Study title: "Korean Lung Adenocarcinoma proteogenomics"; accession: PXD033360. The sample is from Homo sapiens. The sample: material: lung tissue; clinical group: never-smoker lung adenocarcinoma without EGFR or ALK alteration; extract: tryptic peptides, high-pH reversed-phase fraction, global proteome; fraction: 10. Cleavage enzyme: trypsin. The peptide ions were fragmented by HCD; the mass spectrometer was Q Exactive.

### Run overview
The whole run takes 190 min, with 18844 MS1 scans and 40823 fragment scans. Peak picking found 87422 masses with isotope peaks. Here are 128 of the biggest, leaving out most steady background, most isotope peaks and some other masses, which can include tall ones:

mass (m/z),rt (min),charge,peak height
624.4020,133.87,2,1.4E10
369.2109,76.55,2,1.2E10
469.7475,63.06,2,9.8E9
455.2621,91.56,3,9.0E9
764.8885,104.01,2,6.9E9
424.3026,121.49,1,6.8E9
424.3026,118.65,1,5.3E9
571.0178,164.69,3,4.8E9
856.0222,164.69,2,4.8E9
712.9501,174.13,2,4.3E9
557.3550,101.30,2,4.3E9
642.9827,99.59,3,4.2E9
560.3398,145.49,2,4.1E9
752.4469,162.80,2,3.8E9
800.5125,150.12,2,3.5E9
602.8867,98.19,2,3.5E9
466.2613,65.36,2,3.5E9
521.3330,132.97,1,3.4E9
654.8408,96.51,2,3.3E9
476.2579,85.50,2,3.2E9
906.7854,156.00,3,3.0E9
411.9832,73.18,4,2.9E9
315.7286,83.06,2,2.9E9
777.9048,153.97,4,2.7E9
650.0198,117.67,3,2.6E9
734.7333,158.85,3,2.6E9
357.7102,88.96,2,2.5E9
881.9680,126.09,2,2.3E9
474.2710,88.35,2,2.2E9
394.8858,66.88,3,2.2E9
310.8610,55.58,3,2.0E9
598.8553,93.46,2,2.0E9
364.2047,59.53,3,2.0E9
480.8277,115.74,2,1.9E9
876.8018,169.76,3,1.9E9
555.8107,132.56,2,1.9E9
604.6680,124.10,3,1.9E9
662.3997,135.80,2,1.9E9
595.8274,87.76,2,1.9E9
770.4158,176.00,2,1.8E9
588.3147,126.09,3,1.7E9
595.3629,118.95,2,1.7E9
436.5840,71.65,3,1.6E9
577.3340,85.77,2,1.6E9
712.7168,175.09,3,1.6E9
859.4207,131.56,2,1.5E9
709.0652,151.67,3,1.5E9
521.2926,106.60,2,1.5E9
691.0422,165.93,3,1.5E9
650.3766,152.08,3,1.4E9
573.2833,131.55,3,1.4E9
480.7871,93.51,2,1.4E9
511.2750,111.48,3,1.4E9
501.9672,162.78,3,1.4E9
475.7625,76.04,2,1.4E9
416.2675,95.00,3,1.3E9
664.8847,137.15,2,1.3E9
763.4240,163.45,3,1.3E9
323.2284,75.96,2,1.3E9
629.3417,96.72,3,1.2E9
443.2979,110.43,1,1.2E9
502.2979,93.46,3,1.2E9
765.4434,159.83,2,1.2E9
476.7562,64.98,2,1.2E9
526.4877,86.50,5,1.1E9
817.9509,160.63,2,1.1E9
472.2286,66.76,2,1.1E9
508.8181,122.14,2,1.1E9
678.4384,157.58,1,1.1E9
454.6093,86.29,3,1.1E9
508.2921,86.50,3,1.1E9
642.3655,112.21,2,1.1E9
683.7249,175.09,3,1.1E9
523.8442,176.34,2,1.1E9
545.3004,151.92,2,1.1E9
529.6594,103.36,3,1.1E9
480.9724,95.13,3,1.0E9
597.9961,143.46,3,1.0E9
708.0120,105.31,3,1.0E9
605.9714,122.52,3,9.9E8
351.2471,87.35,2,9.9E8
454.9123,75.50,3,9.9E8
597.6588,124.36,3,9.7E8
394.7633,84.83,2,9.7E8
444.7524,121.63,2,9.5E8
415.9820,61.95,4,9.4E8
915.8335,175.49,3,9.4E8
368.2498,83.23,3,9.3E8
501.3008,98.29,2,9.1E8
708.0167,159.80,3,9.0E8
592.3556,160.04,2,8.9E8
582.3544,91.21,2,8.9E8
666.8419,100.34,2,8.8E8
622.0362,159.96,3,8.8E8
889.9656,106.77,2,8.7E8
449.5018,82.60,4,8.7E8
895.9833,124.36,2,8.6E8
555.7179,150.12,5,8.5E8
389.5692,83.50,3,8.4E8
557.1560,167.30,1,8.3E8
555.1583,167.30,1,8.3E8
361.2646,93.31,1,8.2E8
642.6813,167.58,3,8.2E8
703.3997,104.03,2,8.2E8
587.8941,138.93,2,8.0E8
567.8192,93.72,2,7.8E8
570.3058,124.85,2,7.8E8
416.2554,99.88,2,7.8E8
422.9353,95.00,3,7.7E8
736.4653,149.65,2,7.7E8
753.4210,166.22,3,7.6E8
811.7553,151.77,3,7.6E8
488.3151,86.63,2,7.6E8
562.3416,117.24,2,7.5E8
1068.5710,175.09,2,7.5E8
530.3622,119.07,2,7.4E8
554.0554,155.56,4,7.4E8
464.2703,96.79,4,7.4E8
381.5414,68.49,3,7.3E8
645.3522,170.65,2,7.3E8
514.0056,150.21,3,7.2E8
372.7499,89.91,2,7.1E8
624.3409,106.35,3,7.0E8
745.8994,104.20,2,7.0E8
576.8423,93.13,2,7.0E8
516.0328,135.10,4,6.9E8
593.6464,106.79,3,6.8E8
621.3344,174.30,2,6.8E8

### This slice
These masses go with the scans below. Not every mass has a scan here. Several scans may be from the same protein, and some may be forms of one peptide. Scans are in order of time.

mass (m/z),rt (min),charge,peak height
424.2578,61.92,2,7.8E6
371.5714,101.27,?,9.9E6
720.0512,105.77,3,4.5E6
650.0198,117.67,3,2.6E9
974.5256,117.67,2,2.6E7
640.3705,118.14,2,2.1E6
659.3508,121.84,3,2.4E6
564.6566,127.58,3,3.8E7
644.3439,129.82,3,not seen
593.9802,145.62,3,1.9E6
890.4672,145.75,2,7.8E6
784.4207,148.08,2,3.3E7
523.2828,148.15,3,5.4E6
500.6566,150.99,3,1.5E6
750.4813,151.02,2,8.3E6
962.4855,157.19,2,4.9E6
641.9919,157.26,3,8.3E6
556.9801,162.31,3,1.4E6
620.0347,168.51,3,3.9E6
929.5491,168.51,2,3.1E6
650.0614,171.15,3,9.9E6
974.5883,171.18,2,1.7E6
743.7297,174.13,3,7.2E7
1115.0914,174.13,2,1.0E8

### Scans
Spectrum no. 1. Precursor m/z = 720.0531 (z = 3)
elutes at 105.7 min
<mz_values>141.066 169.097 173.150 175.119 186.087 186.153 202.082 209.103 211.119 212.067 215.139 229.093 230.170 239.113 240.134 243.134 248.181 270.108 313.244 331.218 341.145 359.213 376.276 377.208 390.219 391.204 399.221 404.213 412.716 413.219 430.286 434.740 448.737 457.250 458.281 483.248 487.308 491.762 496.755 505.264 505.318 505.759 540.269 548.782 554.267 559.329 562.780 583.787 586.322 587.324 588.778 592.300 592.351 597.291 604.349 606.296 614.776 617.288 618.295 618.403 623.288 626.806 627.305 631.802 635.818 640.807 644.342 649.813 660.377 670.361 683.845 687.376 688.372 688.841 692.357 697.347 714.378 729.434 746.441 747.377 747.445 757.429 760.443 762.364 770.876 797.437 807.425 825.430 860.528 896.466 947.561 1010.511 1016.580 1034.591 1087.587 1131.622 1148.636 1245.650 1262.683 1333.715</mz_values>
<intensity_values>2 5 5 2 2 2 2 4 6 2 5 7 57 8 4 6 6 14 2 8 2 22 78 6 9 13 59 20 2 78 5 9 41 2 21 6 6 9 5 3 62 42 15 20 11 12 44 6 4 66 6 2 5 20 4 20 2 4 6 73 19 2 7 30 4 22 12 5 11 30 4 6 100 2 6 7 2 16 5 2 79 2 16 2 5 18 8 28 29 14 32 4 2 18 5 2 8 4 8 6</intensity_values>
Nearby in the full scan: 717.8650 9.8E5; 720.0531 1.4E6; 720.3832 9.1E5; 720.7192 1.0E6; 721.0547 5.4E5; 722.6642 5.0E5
ID: (+229.16)-EVETHANNSSIELEK(+229.16)
Assignment confidence: 99%
Source protein: Serine/threonine-protein kinase TAO3 (TAOK3, Q9H2K8)
Ions assigned: 376.28: y1 | 505.32: y2 | 618.40: y3 | 747.45: y4 | 860.53: y5 | 947.56: y6 | 1034.59: y7 | 1148.64: y8 | 1262.68: y9 | 1333.72: y10 | 359.21: b1 | 458.28: b2 | 587.32: b3 | 688.37: b4 | 825.43: b5 | 413.22: b5^2 | 896.47: b6 | 448.74: b6^2 | 1010.51: b7 | 505.76: b7^2 | 562.78: b8^2 | 606.30: b9^2 | 649.81: b10^2 | 770.88: b12^2 | 487.31: y2-18 | 729.43: y4-18 | 1016.58: y7-18 | 1245.65: y9-17 | 670.36: b4-18 | 807.43: b5-18 | 404.21: b5-18^2 | 496.76: b7-18^2 | 554.27: b8-17^2 | 597.29: b9-18^2 | 640.81: b10-18^2 | 697.35: b11-18^2 | 762.36: b12-17^2 | 331.22: a1 | 430.29: a2 | 559.33: a3 | 660.38: a4 | 797.44: a5 | 714.38: parent-17^3 | 186.09: internal AN | 202.08: internal NS | 209.10: internal HA | 211.12: internal TH-28 | 215.14: internal IE-28 | 229.09: internal NN | 239.11: internal TH | 243.13: internal IE | 230.17: intact tag

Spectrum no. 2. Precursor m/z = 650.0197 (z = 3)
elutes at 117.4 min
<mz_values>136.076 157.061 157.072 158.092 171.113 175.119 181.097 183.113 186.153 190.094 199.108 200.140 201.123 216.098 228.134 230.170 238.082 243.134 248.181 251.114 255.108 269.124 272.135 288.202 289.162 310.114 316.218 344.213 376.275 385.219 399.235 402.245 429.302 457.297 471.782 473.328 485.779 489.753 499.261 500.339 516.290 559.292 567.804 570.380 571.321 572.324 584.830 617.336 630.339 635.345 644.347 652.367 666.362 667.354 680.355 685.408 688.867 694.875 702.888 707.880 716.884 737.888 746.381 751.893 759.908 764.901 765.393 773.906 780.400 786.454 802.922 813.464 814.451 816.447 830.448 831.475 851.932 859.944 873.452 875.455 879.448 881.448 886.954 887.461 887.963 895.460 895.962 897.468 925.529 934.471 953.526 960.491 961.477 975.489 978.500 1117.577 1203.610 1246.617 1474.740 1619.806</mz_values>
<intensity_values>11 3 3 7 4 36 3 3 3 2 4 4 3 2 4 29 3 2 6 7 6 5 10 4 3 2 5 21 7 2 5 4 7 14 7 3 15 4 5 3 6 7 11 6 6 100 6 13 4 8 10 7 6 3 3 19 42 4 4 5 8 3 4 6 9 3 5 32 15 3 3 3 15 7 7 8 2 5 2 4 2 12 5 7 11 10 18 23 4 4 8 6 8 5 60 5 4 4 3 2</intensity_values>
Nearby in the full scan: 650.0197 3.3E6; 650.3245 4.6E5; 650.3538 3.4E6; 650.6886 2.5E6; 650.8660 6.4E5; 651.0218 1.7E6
ID: (+229.16)-NLDIERPTYTNLNR
Assignment confidence: 99%
Source protein: Tubulin alpha-1B chain (TUBA1B, P68363) (or a close relative)
Ions assigned: 175.12: y1 | 289.16: y2 | 402.25: y3 | 516.29: y4 | 617.34: y5 | 780.40: y6 | 881.45: y7 | 978.50: y8 | 489.75: y8^2 | 567.80: y9^2 | 688.87: y11^2 | 746.38: y12^2 | 802.92: y13^2 | 344.21: b1 | 457.30: b2 | 572.32: b3 | 685.41: b4 | 814.45: b5 | 485.78: b6^2 | 584.83: b8^2 | 666.36: b9^2 | 716.88: b10^2 | 773.91: b11^2 | 830.45: b12^2 | 887.46: b13^2 | 158.09: y1-17 | 272.14: y2-17 | 385.22: y3-17 | 499.26: y4-17 | 960.49: y8-18 | 961.48: y8-17 | 1117.58: y9-17 | 559.29: y9-17^2 | 1246.62: y10-17 | 680.36: y11-17^2 | 1474.74: y12-17 | 953.53: b6-17 | 707.88: b10-18^2 | 764.90: b11-18^2 | 765.39: b11-17^2 | 316.22: a1 | 429.30: a2 | 786.45: a5 | 644.35: parent-17^3 | 171.11: internal PT-28 | 181.10: internal PT-18 | 199.11: internal PT | 200.14: internal NL-28 | 216.10: internal TN | 228.13: internal NL | 243.13: internal IE | 399.24: internal IER | 136.08: immonium Y | 230.17: intact tag | 887.96: b13^2 M+1

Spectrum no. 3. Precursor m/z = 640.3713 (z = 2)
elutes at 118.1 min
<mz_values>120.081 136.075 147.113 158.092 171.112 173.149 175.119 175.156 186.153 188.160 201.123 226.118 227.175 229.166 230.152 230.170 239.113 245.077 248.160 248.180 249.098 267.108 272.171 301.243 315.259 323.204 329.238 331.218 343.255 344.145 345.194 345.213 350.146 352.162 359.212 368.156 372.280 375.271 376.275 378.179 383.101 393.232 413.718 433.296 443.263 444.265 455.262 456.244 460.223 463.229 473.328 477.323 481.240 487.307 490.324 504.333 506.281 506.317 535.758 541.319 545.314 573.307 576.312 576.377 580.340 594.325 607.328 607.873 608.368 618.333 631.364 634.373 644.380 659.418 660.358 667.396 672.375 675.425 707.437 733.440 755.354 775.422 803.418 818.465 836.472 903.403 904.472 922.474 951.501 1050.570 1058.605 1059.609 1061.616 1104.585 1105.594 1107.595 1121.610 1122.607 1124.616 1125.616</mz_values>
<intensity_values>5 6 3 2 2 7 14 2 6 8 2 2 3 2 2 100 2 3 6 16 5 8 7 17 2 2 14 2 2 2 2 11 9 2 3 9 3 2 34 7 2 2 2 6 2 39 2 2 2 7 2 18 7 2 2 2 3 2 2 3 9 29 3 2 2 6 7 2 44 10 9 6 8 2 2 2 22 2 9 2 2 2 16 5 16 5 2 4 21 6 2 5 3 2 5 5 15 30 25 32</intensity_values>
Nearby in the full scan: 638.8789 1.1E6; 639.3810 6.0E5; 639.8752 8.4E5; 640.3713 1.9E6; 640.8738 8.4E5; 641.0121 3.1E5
ID: (+229.16)-VDEVMTK(+229.16)
Assignment confidence: 99%
Source protein: Probable tRNA(His) guanylyltransferase (THG1L, Q9NWX6)
Ions assigned: 376.28: y1 | 477.32: y2 | 608.37: y3 | 707.44: y4 | 836.47: y5 | 951.50: y6 | 329.24: b1 | 444.27: b2 | 573.31: b3 | 672.38: b4 | 803.42: b5 | 904.47: b6 | 345.21: y4-18^2 | 818.47: y5-18 | 301.24: a1 | 545.31: a3 | 644.38: a4 | 775.42: a5 | 631.36: parent-18^2 | 344.15: internal DEV | 230.17: intact tag

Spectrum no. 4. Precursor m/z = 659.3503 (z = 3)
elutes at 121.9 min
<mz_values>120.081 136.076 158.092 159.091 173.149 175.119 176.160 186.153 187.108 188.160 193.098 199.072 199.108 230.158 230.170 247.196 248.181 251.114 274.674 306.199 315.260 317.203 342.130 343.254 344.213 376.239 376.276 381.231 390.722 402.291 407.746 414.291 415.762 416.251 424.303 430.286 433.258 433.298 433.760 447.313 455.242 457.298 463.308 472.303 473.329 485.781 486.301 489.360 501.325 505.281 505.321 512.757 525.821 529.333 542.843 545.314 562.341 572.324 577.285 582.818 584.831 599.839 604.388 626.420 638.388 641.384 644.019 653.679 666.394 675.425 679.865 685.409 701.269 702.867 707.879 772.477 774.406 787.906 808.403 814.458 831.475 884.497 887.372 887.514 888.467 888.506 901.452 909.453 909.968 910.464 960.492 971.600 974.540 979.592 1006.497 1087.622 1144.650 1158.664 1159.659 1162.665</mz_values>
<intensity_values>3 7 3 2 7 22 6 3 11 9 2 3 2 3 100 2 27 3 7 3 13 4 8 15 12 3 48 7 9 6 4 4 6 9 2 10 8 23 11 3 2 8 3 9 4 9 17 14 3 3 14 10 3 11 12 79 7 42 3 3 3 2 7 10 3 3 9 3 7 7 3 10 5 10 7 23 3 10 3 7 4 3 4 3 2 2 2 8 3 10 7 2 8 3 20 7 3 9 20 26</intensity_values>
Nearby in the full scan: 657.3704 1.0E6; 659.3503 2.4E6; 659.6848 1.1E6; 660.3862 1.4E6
Relative to scan 2, the neutral mass is about 27.99 Da heavier. Recurring here: scan 2's b1, b2, b3, b4, b5, b6^2, b8^2 and y1. Shifted by that mass, divided by the ion's charge: scan 2's b11^2 to 787.91, y6 to 808.40, y8 to 1006.50, y11^2 to 702.87.
ID: (+229.16)-NLDIERPTYT(+27.99)NLNR
Assignment confidence: 85%
Source protein: Tubulin alpha-1B chain (TUBA1B, P68363) (or a close relative)
Ions assigned: 175.12: y1 | 808.40: y6 | 1006.50: y8 | 702.87: y11^2 | 344.21: b1 | 457.30: b2 | 572.32: b3 | 685.41: b4 | 814.46: b5 | 485.78: b6^2 | 584.83: b8^2 | 787.91: b11^2 | 158.09: y1-17 | 653.68: parent-17^3 | 136.08: immonium Y | 230.17: intact tag

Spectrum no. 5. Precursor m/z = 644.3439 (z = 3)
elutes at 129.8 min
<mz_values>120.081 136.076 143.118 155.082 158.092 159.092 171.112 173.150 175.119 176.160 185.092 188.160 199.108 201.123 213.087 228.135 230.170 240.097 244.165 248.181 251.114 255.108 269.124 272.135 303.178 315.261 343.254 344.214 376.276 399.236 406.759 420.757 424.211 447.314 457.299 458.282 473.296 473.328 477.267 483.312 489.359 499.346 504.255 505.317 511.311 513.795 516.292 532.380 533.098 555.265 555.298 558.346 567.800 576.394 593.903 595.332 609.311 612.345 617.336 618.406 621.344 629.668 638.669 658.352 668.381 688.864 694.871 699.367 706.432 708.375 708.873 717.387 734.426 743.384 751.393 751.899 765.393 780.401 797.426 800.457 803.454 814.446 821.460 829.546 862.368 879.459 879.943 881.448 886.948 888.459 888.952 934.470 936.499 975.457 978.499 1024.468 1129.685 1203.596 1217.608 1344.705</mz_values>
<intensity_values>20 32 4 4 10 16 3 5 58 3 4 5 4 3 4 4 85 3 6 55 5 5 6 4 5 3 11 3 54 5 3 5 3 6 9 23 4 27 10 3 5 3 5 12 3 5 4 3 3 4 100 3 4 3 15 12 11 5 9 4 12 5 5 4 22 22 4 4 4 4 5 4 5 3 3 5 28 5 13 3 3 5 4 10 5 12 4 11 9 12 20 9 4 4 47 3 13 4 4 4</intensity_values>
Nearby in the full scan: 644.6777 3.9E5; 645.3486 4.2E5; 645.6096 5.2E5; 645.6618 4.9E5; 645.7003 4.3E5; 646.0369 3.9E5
ID: none found

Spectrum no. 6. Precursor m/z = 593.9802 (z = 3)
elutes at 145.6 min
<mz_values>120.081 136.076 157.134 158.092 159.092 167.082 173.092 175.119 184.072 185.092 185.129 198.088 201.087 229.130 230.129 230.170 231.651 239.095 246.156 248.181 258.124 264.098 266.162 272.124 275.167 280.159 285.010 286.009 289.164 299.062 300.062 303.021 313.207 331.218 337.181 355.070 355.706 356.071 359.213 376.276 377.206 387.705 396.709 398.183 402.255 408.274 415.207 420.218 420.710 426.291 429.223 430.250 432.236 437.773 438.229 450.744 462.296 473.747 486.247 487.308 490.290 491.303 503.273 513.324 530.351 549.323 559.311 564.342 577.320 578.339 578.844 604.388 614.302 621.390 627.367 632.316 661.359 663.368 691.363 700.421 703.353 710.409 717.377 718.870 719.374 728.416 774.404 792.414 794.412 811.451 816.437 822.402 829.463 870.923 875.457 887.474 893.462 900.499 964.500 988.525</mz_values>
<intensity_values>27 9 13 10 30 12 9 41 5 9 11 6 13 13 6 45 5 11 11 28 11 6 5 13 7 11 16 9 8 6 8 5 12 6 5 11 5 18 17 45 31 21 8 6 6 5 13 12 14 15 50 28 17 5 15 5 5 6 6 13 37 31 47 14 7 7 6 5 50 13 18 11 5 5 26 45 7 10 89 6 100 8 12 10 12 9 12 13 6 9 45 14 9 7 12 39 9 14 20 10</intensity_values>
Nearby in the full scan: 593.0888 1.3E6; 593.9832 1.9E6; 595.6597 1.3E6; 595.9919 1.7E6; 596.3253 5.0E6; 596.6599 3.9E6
ID: (+229.16)-M(+15.99)LSNTTAIAEAWAR
Assignment confidence: 99%
Source protein: Tubulin alpha-1B chain (TUBA1B, P68363) (or a close relative)
Ions assigned: 175.12: y1 | 246.16: y2 | 432.24: y3 | 503.27: y4 | 632.32: y5 | 703.35: y6 | 816.44: y7 | 887.47: y8 | 988.53: y9 | 377.21: b1 | 490.29: b2 | 577.32: b3 | 691.36: b4 | 792.41: b5 | 893.46: b6 | 964.50: b7 | 158.09: y1-17 | 229.13: y2-17 | 415.21: y3-17 | 486.25: y4-17 | 614.30: y5-18 | 426.29: b2-64 | 513.32: b3-64 | 559.31: b3-18 | 627.37: b4-64 | 728.42: b5-64 | 774.40: b5-18 | 829.46: b6-64 | 875.46: b6-18 | 900.50: b7-64 | 462.30: a2 | 549.32: a3 | 663.37: a4 | 157.13: internal AI-28 | 173.09: internal TA | 185.13: internal AI | 201.09: internal AE | 230.13: internal AW-28 | 258.12: internal AW | 272.12: internal AEA | 159.09: immonium W | 230.17: intact tag

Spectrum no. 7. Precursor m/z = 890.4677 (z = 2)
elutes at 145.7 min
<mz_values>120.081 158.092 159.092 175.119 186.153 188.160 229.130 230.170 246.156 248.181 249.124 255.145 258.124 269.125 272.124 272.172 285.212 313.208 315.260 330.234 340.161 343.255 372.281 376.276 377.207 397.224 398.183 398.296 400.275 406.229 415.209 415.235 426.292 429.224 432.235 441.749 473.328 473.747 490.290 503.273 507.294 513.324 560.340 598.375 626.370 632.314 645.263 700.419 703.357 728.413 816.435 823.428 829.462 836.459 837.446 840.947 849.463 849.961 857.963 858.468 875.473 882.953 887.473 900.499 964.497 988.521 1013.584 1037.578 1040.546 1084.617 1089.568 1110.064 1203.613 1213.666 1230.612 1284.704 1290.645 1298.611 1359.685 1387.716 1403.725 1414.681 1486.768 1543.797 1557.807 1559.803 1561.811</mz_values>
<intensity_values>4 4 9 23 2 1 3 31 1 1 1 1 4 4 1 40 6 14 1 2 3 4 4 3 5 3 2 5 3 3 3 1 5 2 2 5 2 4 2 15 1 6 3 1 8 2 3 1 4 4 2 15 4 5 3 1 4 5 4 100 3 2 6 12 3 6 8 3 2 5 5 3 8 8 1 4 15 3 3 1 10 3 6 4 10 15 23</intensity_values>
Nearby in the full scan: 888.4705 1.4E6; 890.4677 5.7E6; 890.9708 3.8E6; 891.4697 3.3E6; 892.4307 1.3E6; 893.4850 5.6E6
The same neutral mass as scan 6, at another charge and at about the same time. The peaks in common include that scan's y2, y3, y4, y5, y6, y7, y8 and y9.
ID: (+229.16)-M(+15.99)LSNTTAIAEAWAR
Assignment confidence: 99%
Source protein: Tubulin alpha-1B chain (TUBA1B, P68363) (or a close relative)
Ions assigned: 175.12: y1 | 246.16: y2 | 432.24: y3 | 503.27: y4 | 632.31: y5 | 703.36: y6 | 816.44: y7 | 887.47: y8 | 988.52: y9 | 1089.57: y10 | 1203.61: y11 | 1290.65: y12 | 1403.73: y13 | 377.21: b1 | 490.29: b2 | 964.50: b7 | 158.09: y1-17 | 229.13: y2-17 | 415.21: y3-17 | 426.29: b2-64 | 513.32: b3-64 | 728.41: b5-64 | 829.46: b6-64 | 900.50: b7-64 | 1013.58: b8-64 | 1084.62: b9-64 | 1213.67: b10-64 | 1284.70: b11-64 | 858.47: parent-64^2 | 272.12: internal AEA | 159.09: immonium W | 230.17: intact tag

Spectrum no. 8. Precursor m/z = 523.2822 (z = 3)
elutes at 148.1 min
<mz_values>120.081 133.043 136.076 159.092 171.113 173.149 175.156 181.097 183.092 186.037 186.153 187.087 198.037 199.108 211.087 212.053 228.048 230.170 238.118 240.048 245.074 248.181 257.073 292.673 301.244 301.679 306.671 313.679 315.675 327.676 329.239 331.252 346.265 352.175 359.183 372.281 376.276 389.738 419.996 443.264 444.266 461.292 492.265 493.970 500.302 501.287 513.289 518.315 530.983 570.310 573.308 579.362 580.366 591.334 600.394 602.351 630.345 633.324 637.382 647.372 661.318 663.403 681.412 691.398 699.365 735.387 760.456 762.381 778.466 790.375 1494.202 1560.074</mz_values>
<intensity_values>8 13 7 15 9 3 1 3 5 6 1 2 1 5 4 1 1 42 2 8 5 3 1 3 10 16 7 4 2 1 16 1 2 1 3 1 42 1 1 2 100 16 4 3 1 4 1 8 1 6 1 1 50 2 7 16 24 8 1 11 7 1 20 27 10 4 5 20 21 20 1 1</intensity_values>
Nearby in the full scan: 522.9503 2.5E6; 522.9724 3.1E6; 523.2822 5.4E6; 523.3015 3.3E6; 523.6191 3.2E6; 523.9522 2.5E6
ID: (+229.16)-VDWC(+57.02)PTGFK(+229.16)
Assignment confidence: 99%
Source protein: Tubulin alpha-1B chain (TUBA1B, P68363) (or a close relative)
Ions assigned: 376.28: y1 | 580.37: y3 | 681.41: y4 | 778.47: y5 | 389.74: y5^2 | 329.24: b1 | 444.27: b2 | 630.35: b3 | 790.38: b4 | 663.40: y4-18 | 760.46: y5-18 | 301.24: a1 | 602.35: a3 | 762.38: a4 | 171.11: internal PT-28 | 181.10: internal PT-18 | 199.11: internal PT | 120.08: immonium F | 133.04: immonium C(cam) | 159.09: immonium W | 230.17: intact tag

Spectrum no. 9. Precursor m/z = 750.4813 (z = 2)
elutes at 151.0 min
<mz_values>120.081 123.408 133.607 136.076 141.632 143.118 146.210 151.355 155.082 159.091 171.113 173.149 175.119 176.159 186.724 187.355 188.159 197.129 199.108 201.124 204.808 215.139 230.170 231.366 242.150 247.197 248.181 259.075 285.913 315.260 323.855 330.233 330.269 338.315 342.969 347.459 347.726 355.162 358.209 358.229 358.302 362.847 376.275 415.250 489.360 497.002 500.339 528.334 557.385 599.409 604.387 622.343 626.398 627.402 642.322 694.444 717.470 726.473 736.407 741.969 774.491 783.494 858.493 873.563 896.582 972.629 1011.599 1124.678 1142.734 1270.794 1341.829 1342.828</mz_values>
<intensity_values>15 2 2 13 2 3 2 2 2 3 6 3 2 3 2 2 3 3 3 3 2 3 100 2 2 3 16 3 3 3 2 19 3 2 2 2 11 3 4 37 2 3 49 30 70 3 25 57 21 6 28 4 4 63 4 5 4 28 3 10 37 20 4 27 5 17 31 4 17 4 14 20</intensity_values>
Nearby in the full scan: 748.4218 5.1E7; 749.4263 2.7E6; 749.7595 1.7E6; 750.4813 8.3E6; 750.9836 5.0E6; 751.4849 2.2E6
ID: (+229.16)-QGLVVGIDLK(+229.16)
Assignment confidence: 99%
Source protein: Ferroptosis suppressor protein 1 (AIFM2, Q9BRQ8)
Ions assigned: 376.28: y1 | 489.36: y2 | 604.39: y3 | 717.47: y4 | 774.49: y5 | 873.56: y6 | 972.63: y7 | 1142.73: y9 | 358.23: b1 | 415.25: b2 | 528.33: b3 | 627.40: b4 | 726.47: b5 | 783.49: b6 | 896.58: b7 | 1011.60: b8 | 1124.68: b9 | 330.23: a1 | 500.34: a3 | 599.41: a4 | 741.97: parent-17^2 | 143.12: internal GL-28 | 171.11: internal GL | 230.17: intact tag

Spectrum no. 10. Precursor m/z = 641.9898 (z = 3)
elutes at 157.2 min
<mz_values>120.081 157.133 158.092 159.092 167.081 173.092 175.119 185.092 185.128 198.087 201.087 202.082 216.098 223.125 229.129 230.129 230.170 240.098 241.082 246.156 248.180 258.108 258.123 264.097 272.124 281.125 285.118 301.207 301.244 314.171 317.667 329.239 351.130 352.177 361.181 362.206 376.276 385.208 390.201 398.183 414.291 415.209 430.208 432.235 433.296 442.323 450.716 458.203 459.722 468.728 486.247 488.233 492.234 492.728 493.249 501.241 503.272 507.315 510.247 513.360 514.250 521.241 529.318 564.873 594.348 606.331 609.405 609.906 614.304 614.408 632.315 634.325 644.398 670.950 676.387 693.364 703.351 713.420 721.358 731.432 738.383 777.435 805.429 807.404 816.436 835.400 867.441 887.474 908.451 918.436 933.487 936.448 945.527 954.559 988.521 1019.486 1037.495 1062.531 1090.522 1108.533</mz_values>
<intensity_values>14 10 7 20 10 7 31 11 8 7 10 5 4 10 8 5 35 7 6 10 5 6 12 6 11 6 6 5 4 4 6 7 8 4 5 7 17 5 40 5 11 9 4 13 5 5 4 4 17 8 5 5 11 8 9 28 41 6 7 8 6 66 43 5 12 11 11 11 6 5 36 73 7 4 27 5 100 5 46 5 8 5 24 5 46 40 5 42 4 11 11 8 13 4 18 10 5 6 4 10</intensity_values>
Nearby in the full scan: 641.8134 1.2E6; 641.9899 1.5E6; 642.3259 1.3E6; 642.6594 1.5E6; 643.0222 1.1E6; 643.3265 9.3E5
Compared with scan 7, this peptide measures about 144.03 Da heavier. Recurring here: that scan's y2, y3, y4, y5, y6, y7, y8 and y9. Moved by the same mass: that scan's b1 to 521.24 (b2 here), b2 to 634.33 (b3 here), b7 to 1108.53 (b8 here).
ID: (+229.16)-C(+57.02)MLSNTTAIAEAWAR
Assignment confidence: 99%
Source protein: Tubulin alpha-1B chain (TUBA1B, P68363) (or a close relative)
Ions assigned: 175.12: y1 | 246.16: y2 | 432.24: y3 | 503.27: y4 | 632.32: y5 | 703.35: y6 | 352.18: y6^2 | 816.44: y7 | 887.47: y8 | 988.52: y9 | 390.20: b1 | 521.24: b2 | 634.33: b3 | 721.36: b4 | 835.40: b5 | 936.45: b6 | 1037.50: b7 | 1108.53: b8 | 158.09: y1-17 | 229.13: y2-17 | 415.21: y3-17 | 486.25: y4-17 | 614.30: y5-18 | 693.36: y13-18^2 | 918.44: b6-18 | 1019.49: b7-18 | 1090.52: b8-18 | 362.21: a1 | 493.25: a2 | 606.33: a3 | 807.40: a5 | 908.45: a6 | 157.13: internal AI-28 | 173.09: internal TA | 185.13: internal AI | 198.09: internal NT-18 | 201.09: internal AE | 202.08: internal SN | 216.10: internal NT | 230.13: internal AW-28 | 258.12: internal AW | 272.12: internal AEA | 314.17: internal IAE | 385.21: internal AIAE | 458.20: internal AEAW | 159.09: immonium W | 230.17: intact tag

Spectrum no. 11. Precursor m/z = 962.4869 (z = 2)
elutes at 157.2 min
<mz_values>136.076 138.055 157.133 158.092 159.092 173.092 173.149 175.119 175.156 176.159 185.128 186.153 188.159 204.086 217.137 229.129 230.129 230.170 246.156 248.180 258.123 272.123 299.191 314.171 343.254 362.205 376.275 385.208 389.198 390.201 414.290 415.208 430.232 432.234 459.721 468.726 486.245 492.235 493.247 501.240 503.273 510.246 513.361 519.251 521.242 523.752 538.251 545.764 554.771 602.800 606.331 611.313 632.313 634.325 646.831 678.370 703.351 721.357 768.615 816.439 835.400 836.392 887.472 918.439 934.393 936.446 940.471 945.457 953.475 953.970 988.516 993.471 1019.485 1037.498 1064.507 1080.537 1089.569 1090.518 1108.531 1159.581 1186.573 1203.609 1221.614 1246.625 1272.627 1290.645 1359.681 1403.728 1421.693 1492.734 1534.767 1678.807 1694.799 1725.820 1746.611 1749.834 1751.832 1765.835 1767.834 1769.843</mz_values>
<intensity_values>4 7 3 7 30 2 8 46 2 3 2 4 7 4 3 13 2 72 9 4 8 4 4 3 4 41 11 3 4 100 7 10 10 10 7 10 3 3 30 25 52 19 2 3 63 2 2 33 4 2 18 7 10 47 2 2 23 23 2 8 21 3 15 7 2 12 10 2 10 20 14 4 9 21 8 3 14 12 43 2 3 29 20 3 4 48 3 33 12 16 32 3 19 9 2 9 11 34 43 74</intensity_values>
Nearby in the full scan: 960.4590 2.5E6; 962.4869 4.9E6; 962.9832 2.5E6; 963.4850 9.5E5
Same neutral mass as scan 10, in a different charge state and at about the same time. The peaks in common include that scan's y2, y3, y4, y5, y6, y7, y8 and y9.
ID: (+229.16)-C(+57.02)MLSNTTAIAEAWAR
Assignment confidence: 99%
Source protein: Tubulin alpha-1B chain (TUBA1B, P68363) (or a close relative)
Ions assigned: 175.12: y1 | 246.16: y2 | 432.23: y3 | 503.27: y4 | 632.31: y5 | 703.35: y6 | 816.44: y7 | 887.47: y8 | 988.52: y9 | 1089.57: y10 | 1203.61: y11 | 1290.65: y12 | 1403.73: y13 | 1534.77: y14 | 390.20: b1 | 521.24: b2 | 634.33: b3 | 721.36: b4 | 835.40: b5 | 936.45: b6 | 1037.50: b7 | 1108.53: b8 | 1221.61: b9 | 1421.69: b11 | 1492.73: b12 | 1678.81: b13 | 1749.83: b14 | 158.09: y1-17 | 229.13: y2-17 | 415.21: y3-17 | 486.25: y4-17 | 1186.57: y11-17 | 1272.63: y12-18 | 918.44: b6-18 | 1019.49: b7-18 | 1090.52: b8-18 | 362.21: a1 | 493.25: a2 | 606.33: a3 | 1080.54: a8 | 953.48: parent-18^2 | 953.97: parent-17^2 | 157.13: internal AI-28 | 173.09: internal TA | 185.13: internal AI | 230.13: internal AW-28 | 258.12: internal AW | 272.12: internal AEA | 314.17: internal IAE | 385.21: internal AIAE | 159.09: immonium W | 230.17: intact tag

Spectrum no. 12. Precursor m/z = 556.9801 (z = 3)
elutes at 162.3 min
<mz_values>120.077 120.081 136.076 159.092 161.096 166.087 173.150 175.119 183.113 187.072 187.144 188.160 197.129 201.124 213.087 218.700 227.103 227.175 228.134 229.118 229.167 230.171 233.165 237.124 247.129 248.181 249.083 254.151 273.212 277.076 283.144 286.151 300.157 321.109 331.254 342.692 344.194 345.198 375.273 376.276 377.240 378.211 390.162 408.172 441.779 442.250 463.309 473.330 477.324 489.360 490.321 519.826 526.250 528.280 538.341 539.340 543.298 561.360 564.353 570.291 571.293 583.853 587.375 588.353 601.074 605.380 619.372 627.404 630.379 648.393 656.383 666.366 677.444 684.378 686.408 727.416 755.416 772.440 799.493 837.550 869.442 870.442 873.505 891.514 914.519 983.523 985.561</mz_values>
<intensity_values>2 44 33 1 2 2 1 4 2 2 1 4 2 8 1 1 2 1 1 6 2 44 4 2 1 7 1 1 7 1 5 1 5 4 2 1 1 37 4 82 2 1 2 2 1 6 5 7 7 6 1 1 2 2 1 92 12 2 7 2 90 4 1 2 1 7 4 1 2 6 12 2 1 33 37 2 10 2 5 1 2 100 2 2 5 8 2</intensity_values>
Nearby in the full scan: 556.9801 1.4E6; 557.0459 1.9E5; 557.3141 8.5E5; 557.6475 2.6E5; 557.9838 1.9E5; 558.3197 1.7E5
ID: (+229.16)-DPEIADLFYK(+229.16)
Assignment confidence: 99%
Source protein: Serine/threonine-protein kinase TAO3 (TAOK3, Q9H2K8)
Ions assigned: 376.28: y1 | 539.34: y2 | 686.41: y3 | 799.49: y4 | 914.52: y5 | 985.56: y6 | 345.20: b1 | 442.25: b2 | 571.29: b3 | 684.38: b4 | 755.42: b5 | 870.44: b6 | 983.52: b7 | 666.37: b4-18 | 543.30: a3 | 656.38: a4 | 727.42: a5 | 187.07: internal AD | 201.12: internal DL-28 | 227.10: internal PE | 229.12: internal DL | 300.16: internal IAD | 526.25: internal PEIAD | 120.08: immonium F | 136.08: immonium Y | 230.17: intact tag

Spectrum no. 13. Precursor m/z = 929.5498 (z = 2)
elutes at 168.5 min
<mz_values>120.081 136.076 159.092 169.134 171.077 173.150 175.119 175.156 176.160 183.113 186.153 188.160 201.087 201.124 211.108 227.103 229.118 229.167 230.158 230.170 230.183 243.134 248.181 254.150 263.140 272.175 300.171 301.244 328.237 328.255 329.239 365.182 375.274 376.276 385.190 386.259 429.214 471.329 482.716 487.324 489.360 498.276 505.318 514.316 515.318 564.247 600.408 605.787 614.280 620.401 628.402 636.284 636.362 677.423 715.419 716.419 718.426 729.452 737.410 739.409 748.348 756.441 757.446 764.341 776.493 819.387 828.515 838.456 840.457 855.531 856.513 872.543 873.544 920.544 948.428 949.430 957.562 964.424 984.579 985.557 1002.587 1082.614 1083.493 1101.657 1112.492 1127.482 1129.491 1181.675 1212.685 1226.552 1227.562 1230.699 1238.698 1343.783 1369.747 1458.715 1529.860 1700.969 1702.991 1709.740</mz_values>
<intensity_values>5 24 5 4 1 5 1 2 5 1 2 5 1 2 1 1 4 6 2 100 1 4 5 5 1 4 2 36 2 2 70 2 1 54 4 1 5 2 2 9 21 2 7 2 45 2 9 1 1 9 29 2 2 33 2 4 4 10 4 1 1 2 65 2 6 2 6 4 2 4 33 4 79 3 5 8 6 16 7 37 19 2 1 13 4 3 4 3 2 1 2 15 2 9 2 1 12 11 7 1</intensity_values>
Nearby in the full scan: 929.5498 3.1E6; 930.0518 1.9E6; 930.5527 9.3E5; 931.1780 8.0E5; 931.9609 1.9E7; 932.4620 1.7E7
ID: (+229.16)-VWLEVEPVGMLK(+229.16)
Assignment confidence: 99%
Source protein: Cell surface glycoprotein MUC18 (MCAM, P43121)
Ions assigned: 376.28: y1 | 489.36: y2 | 620.40: y3 | 677.42: y4 | 776.49: y5 | 873.54: y6 | 1002.59: y7 | 1101.66: y8 | 1230.70: y9 | 1343.78: y10 | 1529.86: y11 | 329.24: b1 | 515.32: b2 | 628.40: b3 | 757.45: b4 | 856.51: b5 | 985.56: b6 | 1082.61: b7 | 1181.68: b8 | 1238.70: b9 | 1369.75: b10 | 984.58: y7-18 | 1212.69: y9-18 | 301.24: a1 | 487.32: a2 | 600.41: a3 | 729.45: a4 | 828.52: a5 | 957.56: a6 | 920.54: parent-18^2 | 201.12: internal EV-28 | 211.11: internal EV-18 | 227.10: internal EP | 229.12: internal EV | 243.13: internal LE | 254.15: internal PVG | 272.18: internal WL-28 | 300.17: internal WL | 385.19: internal PVGM | 429.21: internal WLE | 498.28: internal PVGML | 159.09: immonium W | 230.17: intact tag

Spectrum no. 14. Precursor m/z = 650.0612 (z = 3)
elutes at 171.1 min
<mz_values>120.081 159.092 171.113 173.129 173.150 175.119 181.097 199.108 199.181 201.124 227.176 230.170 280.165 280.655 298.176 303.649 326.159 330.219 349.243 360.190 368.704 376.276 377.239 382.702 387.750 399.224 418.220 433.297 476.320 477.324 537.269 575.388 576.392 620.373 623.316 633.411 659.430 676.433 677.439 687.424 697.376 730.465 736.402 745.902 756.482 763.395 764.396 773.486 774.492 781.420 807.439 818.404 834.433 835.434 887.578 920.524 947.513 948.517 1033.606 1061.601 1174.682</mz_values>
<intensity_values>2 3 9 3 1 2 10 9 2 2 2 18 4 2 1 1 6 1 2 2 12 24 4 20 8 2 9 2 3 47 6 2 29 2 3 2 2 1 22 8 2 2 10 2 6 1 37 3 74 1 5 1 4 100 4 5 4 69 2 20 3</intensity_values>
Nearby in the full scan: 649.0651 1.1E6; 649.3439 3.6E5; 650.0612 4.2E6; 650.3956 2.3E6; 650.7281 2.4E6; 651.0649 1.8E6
ID: (+229.16)-FC(+57.02)NLALLLPTVTK(+229.16)
Assignment confidence: 99%
Source protein: Regulator of microtubule dynamics protein 2 (RMDN2, Q96LZ7)
Ions assigned: 376.28: y1 | 477.32: y2 | 576.39: y3 | 677.44: y4 | 774.49: y5 | 387.75: y5^2 | 887.58: y6 | 377.24: b1 | 537.27: b2 | 764.40: b4 | 835.43: b5 | 948.52: b6 | 1061.60: b7 | 1174.68: b8 | 659.43: y4-18 | 330.22: y4-18^2 | 756.48: y5-18 | 818.40: b5-17 | 349.24: a1 | 623.32: a3 | 736.40: a4 | 807.44: a5 | 920.52: a6 | 1033.61: a7 | 171.11: internal PT-28 | 173.13: internal TV-28 | 181.10: internal PT-18 | 199.11: internal PT | 199.18: internal LL-28 | 201.12: internal TV | 227.18: internal LL | 280.17: internal PTV-18 | 298.18: internal PTV | 399.22: internal PTVT | 120.08: immonium F | 230.17: intact tag

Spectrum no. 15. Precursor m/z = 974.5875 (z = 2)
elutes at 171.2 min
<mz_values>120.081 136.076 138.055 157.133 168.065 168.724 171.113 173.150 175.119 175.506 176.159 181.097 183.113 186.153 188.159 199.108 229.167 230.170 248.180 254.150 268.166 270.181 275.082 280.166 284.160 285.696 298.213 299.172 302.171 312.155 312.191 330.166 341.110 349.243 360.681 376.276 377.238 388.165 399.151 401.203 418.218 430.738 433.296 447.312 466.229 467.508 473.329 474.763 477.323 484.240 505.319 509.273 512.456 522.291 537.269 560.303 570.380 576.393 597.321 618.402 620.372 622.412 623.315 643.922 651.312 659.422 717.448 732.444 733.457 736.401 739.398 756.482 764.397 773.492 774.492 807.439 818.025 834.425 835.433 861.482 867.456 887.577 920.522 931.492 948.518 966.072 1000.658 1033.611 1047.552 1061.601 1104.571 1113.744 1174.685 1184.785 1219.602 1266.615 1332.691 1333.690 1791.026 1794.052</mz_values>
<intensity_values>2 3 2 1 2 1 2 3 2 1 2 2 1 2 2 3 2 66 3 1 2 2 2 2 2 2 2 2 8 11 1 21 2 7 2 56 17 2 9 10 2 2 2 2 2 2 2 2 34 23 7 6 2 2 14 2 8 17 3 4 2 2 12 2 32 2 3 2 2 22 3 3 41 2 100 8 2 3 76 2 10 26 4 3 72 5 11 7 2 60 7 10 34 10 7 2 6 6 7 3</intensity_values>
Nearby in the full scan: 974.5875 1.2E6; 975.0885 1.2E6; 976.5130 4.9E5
Same neutral mass as scan 14, at another charge and at about the same time. Recurring here: scan 14's b6, b7, b8, y1, y2, y3, y5 and y6.
ID: (+229.16)-FC(+57.02)NLALLLPTVTK(+229.16)
Assignment confidence: 99%
Source protein: Regulator of microtubule dynamics protein 2 (RMDN2, Q96LZ7)
Ions assigned: 376.28: y1 | 477.32: y2 | 576.39: y3 | 774.49: y5 | 887.58: y6 | 1000.66: y7 | 1113.74: y8 | 1184.79: y9 | 377.24: b1 | 537.27: b2 | 651.31: b3 | 764.40: b4 | 835.43: b5 | 948.52: b6 | 1061.60: b7 | 1174.69: b8 | 659.42: y4-18 | 756.48: y5-18 | 931.49: b6-17 | 349.24: a1 | 509.27: a2 | 623.32: a3 | 736.40: a4 | 807.44: a5 | 920.52: a6 | 1033.61: a7 | 966.07: parent-17^2 | 171.11: internal PT-28 | 181.10: internal PT-18 | 199.11: internal PT | 275.08: internal C(+57.02)N | 284.16: internal TVT-18 | 298.21: internal LAL | 299.17: internal NLA | 302.17: internal TVT | 312.19: internal LPT | 388.17: internal C(+57.02)NL | 120.08: immonium F | 230.17: intact tag

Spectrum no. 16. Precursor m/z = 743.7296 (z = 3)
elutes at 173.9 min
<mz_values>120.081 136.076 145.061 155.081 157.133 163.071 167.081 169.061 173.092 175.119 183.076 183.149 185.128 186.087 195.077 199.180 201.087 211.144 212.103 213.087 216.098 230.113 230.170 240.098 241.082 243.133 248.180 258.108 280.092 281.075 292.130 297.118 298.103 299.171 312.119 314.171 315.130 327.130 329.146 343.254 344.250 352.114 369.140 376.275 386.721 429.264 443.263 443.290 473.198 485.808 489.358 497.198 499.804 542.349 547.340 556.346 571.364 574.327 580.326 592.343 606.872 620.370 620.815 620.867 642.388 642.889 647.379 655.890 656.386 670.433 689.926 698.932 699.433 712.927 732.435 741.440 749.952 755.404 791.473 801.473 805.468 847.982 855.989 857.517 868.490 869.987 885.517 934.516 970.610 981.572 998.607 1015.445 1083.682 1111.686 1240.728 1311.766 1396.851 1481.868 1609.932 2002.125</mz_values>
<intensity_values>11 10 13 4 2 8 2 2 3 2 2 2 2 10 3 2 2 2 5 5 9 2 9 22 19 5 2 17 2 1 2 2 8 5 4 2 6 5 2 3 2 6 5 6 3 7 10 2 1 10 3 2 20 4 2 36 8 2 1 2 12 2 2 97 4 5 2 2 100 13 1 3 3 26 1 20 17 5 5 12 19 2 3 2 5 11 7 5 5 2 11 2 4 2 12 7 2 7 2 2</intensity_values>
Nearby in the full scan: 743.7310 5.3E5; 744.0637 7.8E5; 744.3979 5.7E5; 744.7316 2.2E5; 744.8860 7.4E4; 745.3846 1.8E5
ID: (+229.16)-RTPMGLLLEALGQEQEAGS
Assignment confidence: 99%
Source protein: PRA1 family protein 2 (PRAF2, O60831)
Ions assigned: 163.07: y2 | 386.72: b5^2 | 885.52: b6 | 443.26: b6^2 | 998.61: b7 | 499.80: b7^2 | 1111.69: b8 | 556.35: b8^2 | 1240.73: b9 | 620.87: b9^2 | 1311.77: b10 | 656.39: b10^2 | 712.93: b11^2 | 1481.87: b12 | 741.44: b12^2 | 1609.93: b13 | 805.47: b13^2 | 869.99: b14^2 | 145.06: y2-18 | 216.10: y3-18 | 473.20: y5-18 | 755.40: b5-17 | 868.49: b6-17 | 981.57: b7-17 | 547.34: b8-18^2 | 647.38: b10-18^2 | 732.44: b12-18^2 | 857.52: a6 | 970.61: a7 | 157.13: internal AL-28 | 173.09: internal EA-28 | 183.08: internal EA-18 | 185.13: internal AL | 186.09: internal GQ | 201.09: internal EA | 230.11: internal QE-28 | 240.10: internal QE-18 | 243.13: internal LE | 258.11: internal QE | 297.12: internal GQE-18 | 299.17: internal LGQ | 314.17: internal LEA | 315.13: internal GQE | 329.15: internal QEA | 230.17: intact tag

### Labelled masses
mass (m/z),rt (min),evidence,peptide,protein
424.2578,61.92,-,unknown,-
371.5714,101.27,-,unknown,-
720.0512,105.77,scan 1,(+229.16)-EVETHANNSSIELEK(+229.16),TAOK3
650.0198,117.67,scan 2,(+229.16)-NLDIERPTYTNLNR,TUBA1B (or a close relative)
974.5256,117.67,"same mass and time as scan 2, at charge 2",(+229.16)-NLDIERPTYTNLNR,TUBA1B (or a close relative)
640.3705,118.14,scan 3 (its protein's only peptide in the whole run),(+229.16)-VDEVMTK(+229.16),THG1L (rests on one peptide)
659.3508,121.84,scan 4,(+229.16)-NLDIERPTYT(+27.99)NLNR,TUBA1B (or a close relative)
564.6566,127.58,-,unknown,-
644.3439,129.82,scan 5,unknown,-
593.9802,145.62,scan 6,(+229.16)-M(+15.99)LSNTTAIAEAWAR,TUBA1B (or a close relative)
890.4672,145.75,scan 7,(+229.16)-M(+15.99)LSNTTAIAEAWAR,TUBA1B (or a close relative)
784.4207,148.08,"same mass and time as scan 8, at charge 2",(+229.16)-VDWC(+57.02)PTGFK(+229.16),TUBA1B (or a close relative)
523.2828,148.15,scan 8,(+229.16)-VDWC(+57.02)PTGFK(+229.16),TUBA1B (or a close relative)
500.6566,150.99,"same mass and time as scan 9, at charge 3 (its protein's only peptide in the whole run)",(+229.16)-QGLVVGIDLK(+229.16),AIFM2 (rests on one peptide)
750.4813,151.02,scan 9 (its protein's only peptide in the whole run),(+229.16)-QGLVVGIDLK(+229.16),AIFM2 (rests on one peptide)
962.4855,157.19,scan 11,(+229.16)-C(+57.02)MLSNTTAIAEAWAR,TUBA1B (or a close relative)
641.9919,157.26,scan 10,(+229.16)-C(+57.02)MLSNTTAIAEAWAR,TUBA1B (or a close relative)
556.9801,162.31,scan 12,(+229.16)-DPEIADLFYK(+229.16),TAOK3
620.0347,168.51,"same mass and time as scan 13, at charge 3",(+229.16)-VWLEVEPVGMLK(+229.16),MCAM
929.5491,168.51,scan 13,(+229.16)-VWLEVEPVGMLK(+229.16),MCAM
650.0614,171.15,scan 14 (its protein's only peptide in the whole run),(+229.16)-FC(+57.02)NLALLLPTVTK(+229.16),RMDN2 (rests on one peptide)
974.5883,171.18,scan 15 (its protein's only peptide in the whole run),(+229.16)-FC(+57.02)NLALLLPTVTK(+229.16),RMDN2 (rests on one peptide)
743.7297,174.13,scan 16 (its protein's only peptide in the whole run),(+229.16)-RTPMGLLLEALGQEQEAGS,PRAF2 (rests on one peptide)
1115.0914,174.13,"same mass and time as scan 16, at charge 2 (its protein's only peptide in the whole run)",(+229.16)-RTPMGLLLEALGQEQEAGS,PRAF2 (rests on one peptide)

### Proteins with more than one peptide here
- Scans 1 and 12: 2 peptides of Serine/threonine-protein kinase TAO3 (TAOK3, Q9H2K8). These scans cover residues 8-17 and 496-510 of its 898 residues.
- Scans 2, 4, 6, 7, 8, 10 and 11: 4 peptides of Tubulin alpha-1B chain (TUBA1B, P68363). These scans cover residues 216-229, 344-352 and 376-390 of its 451 residues. Each could also come from a close relative.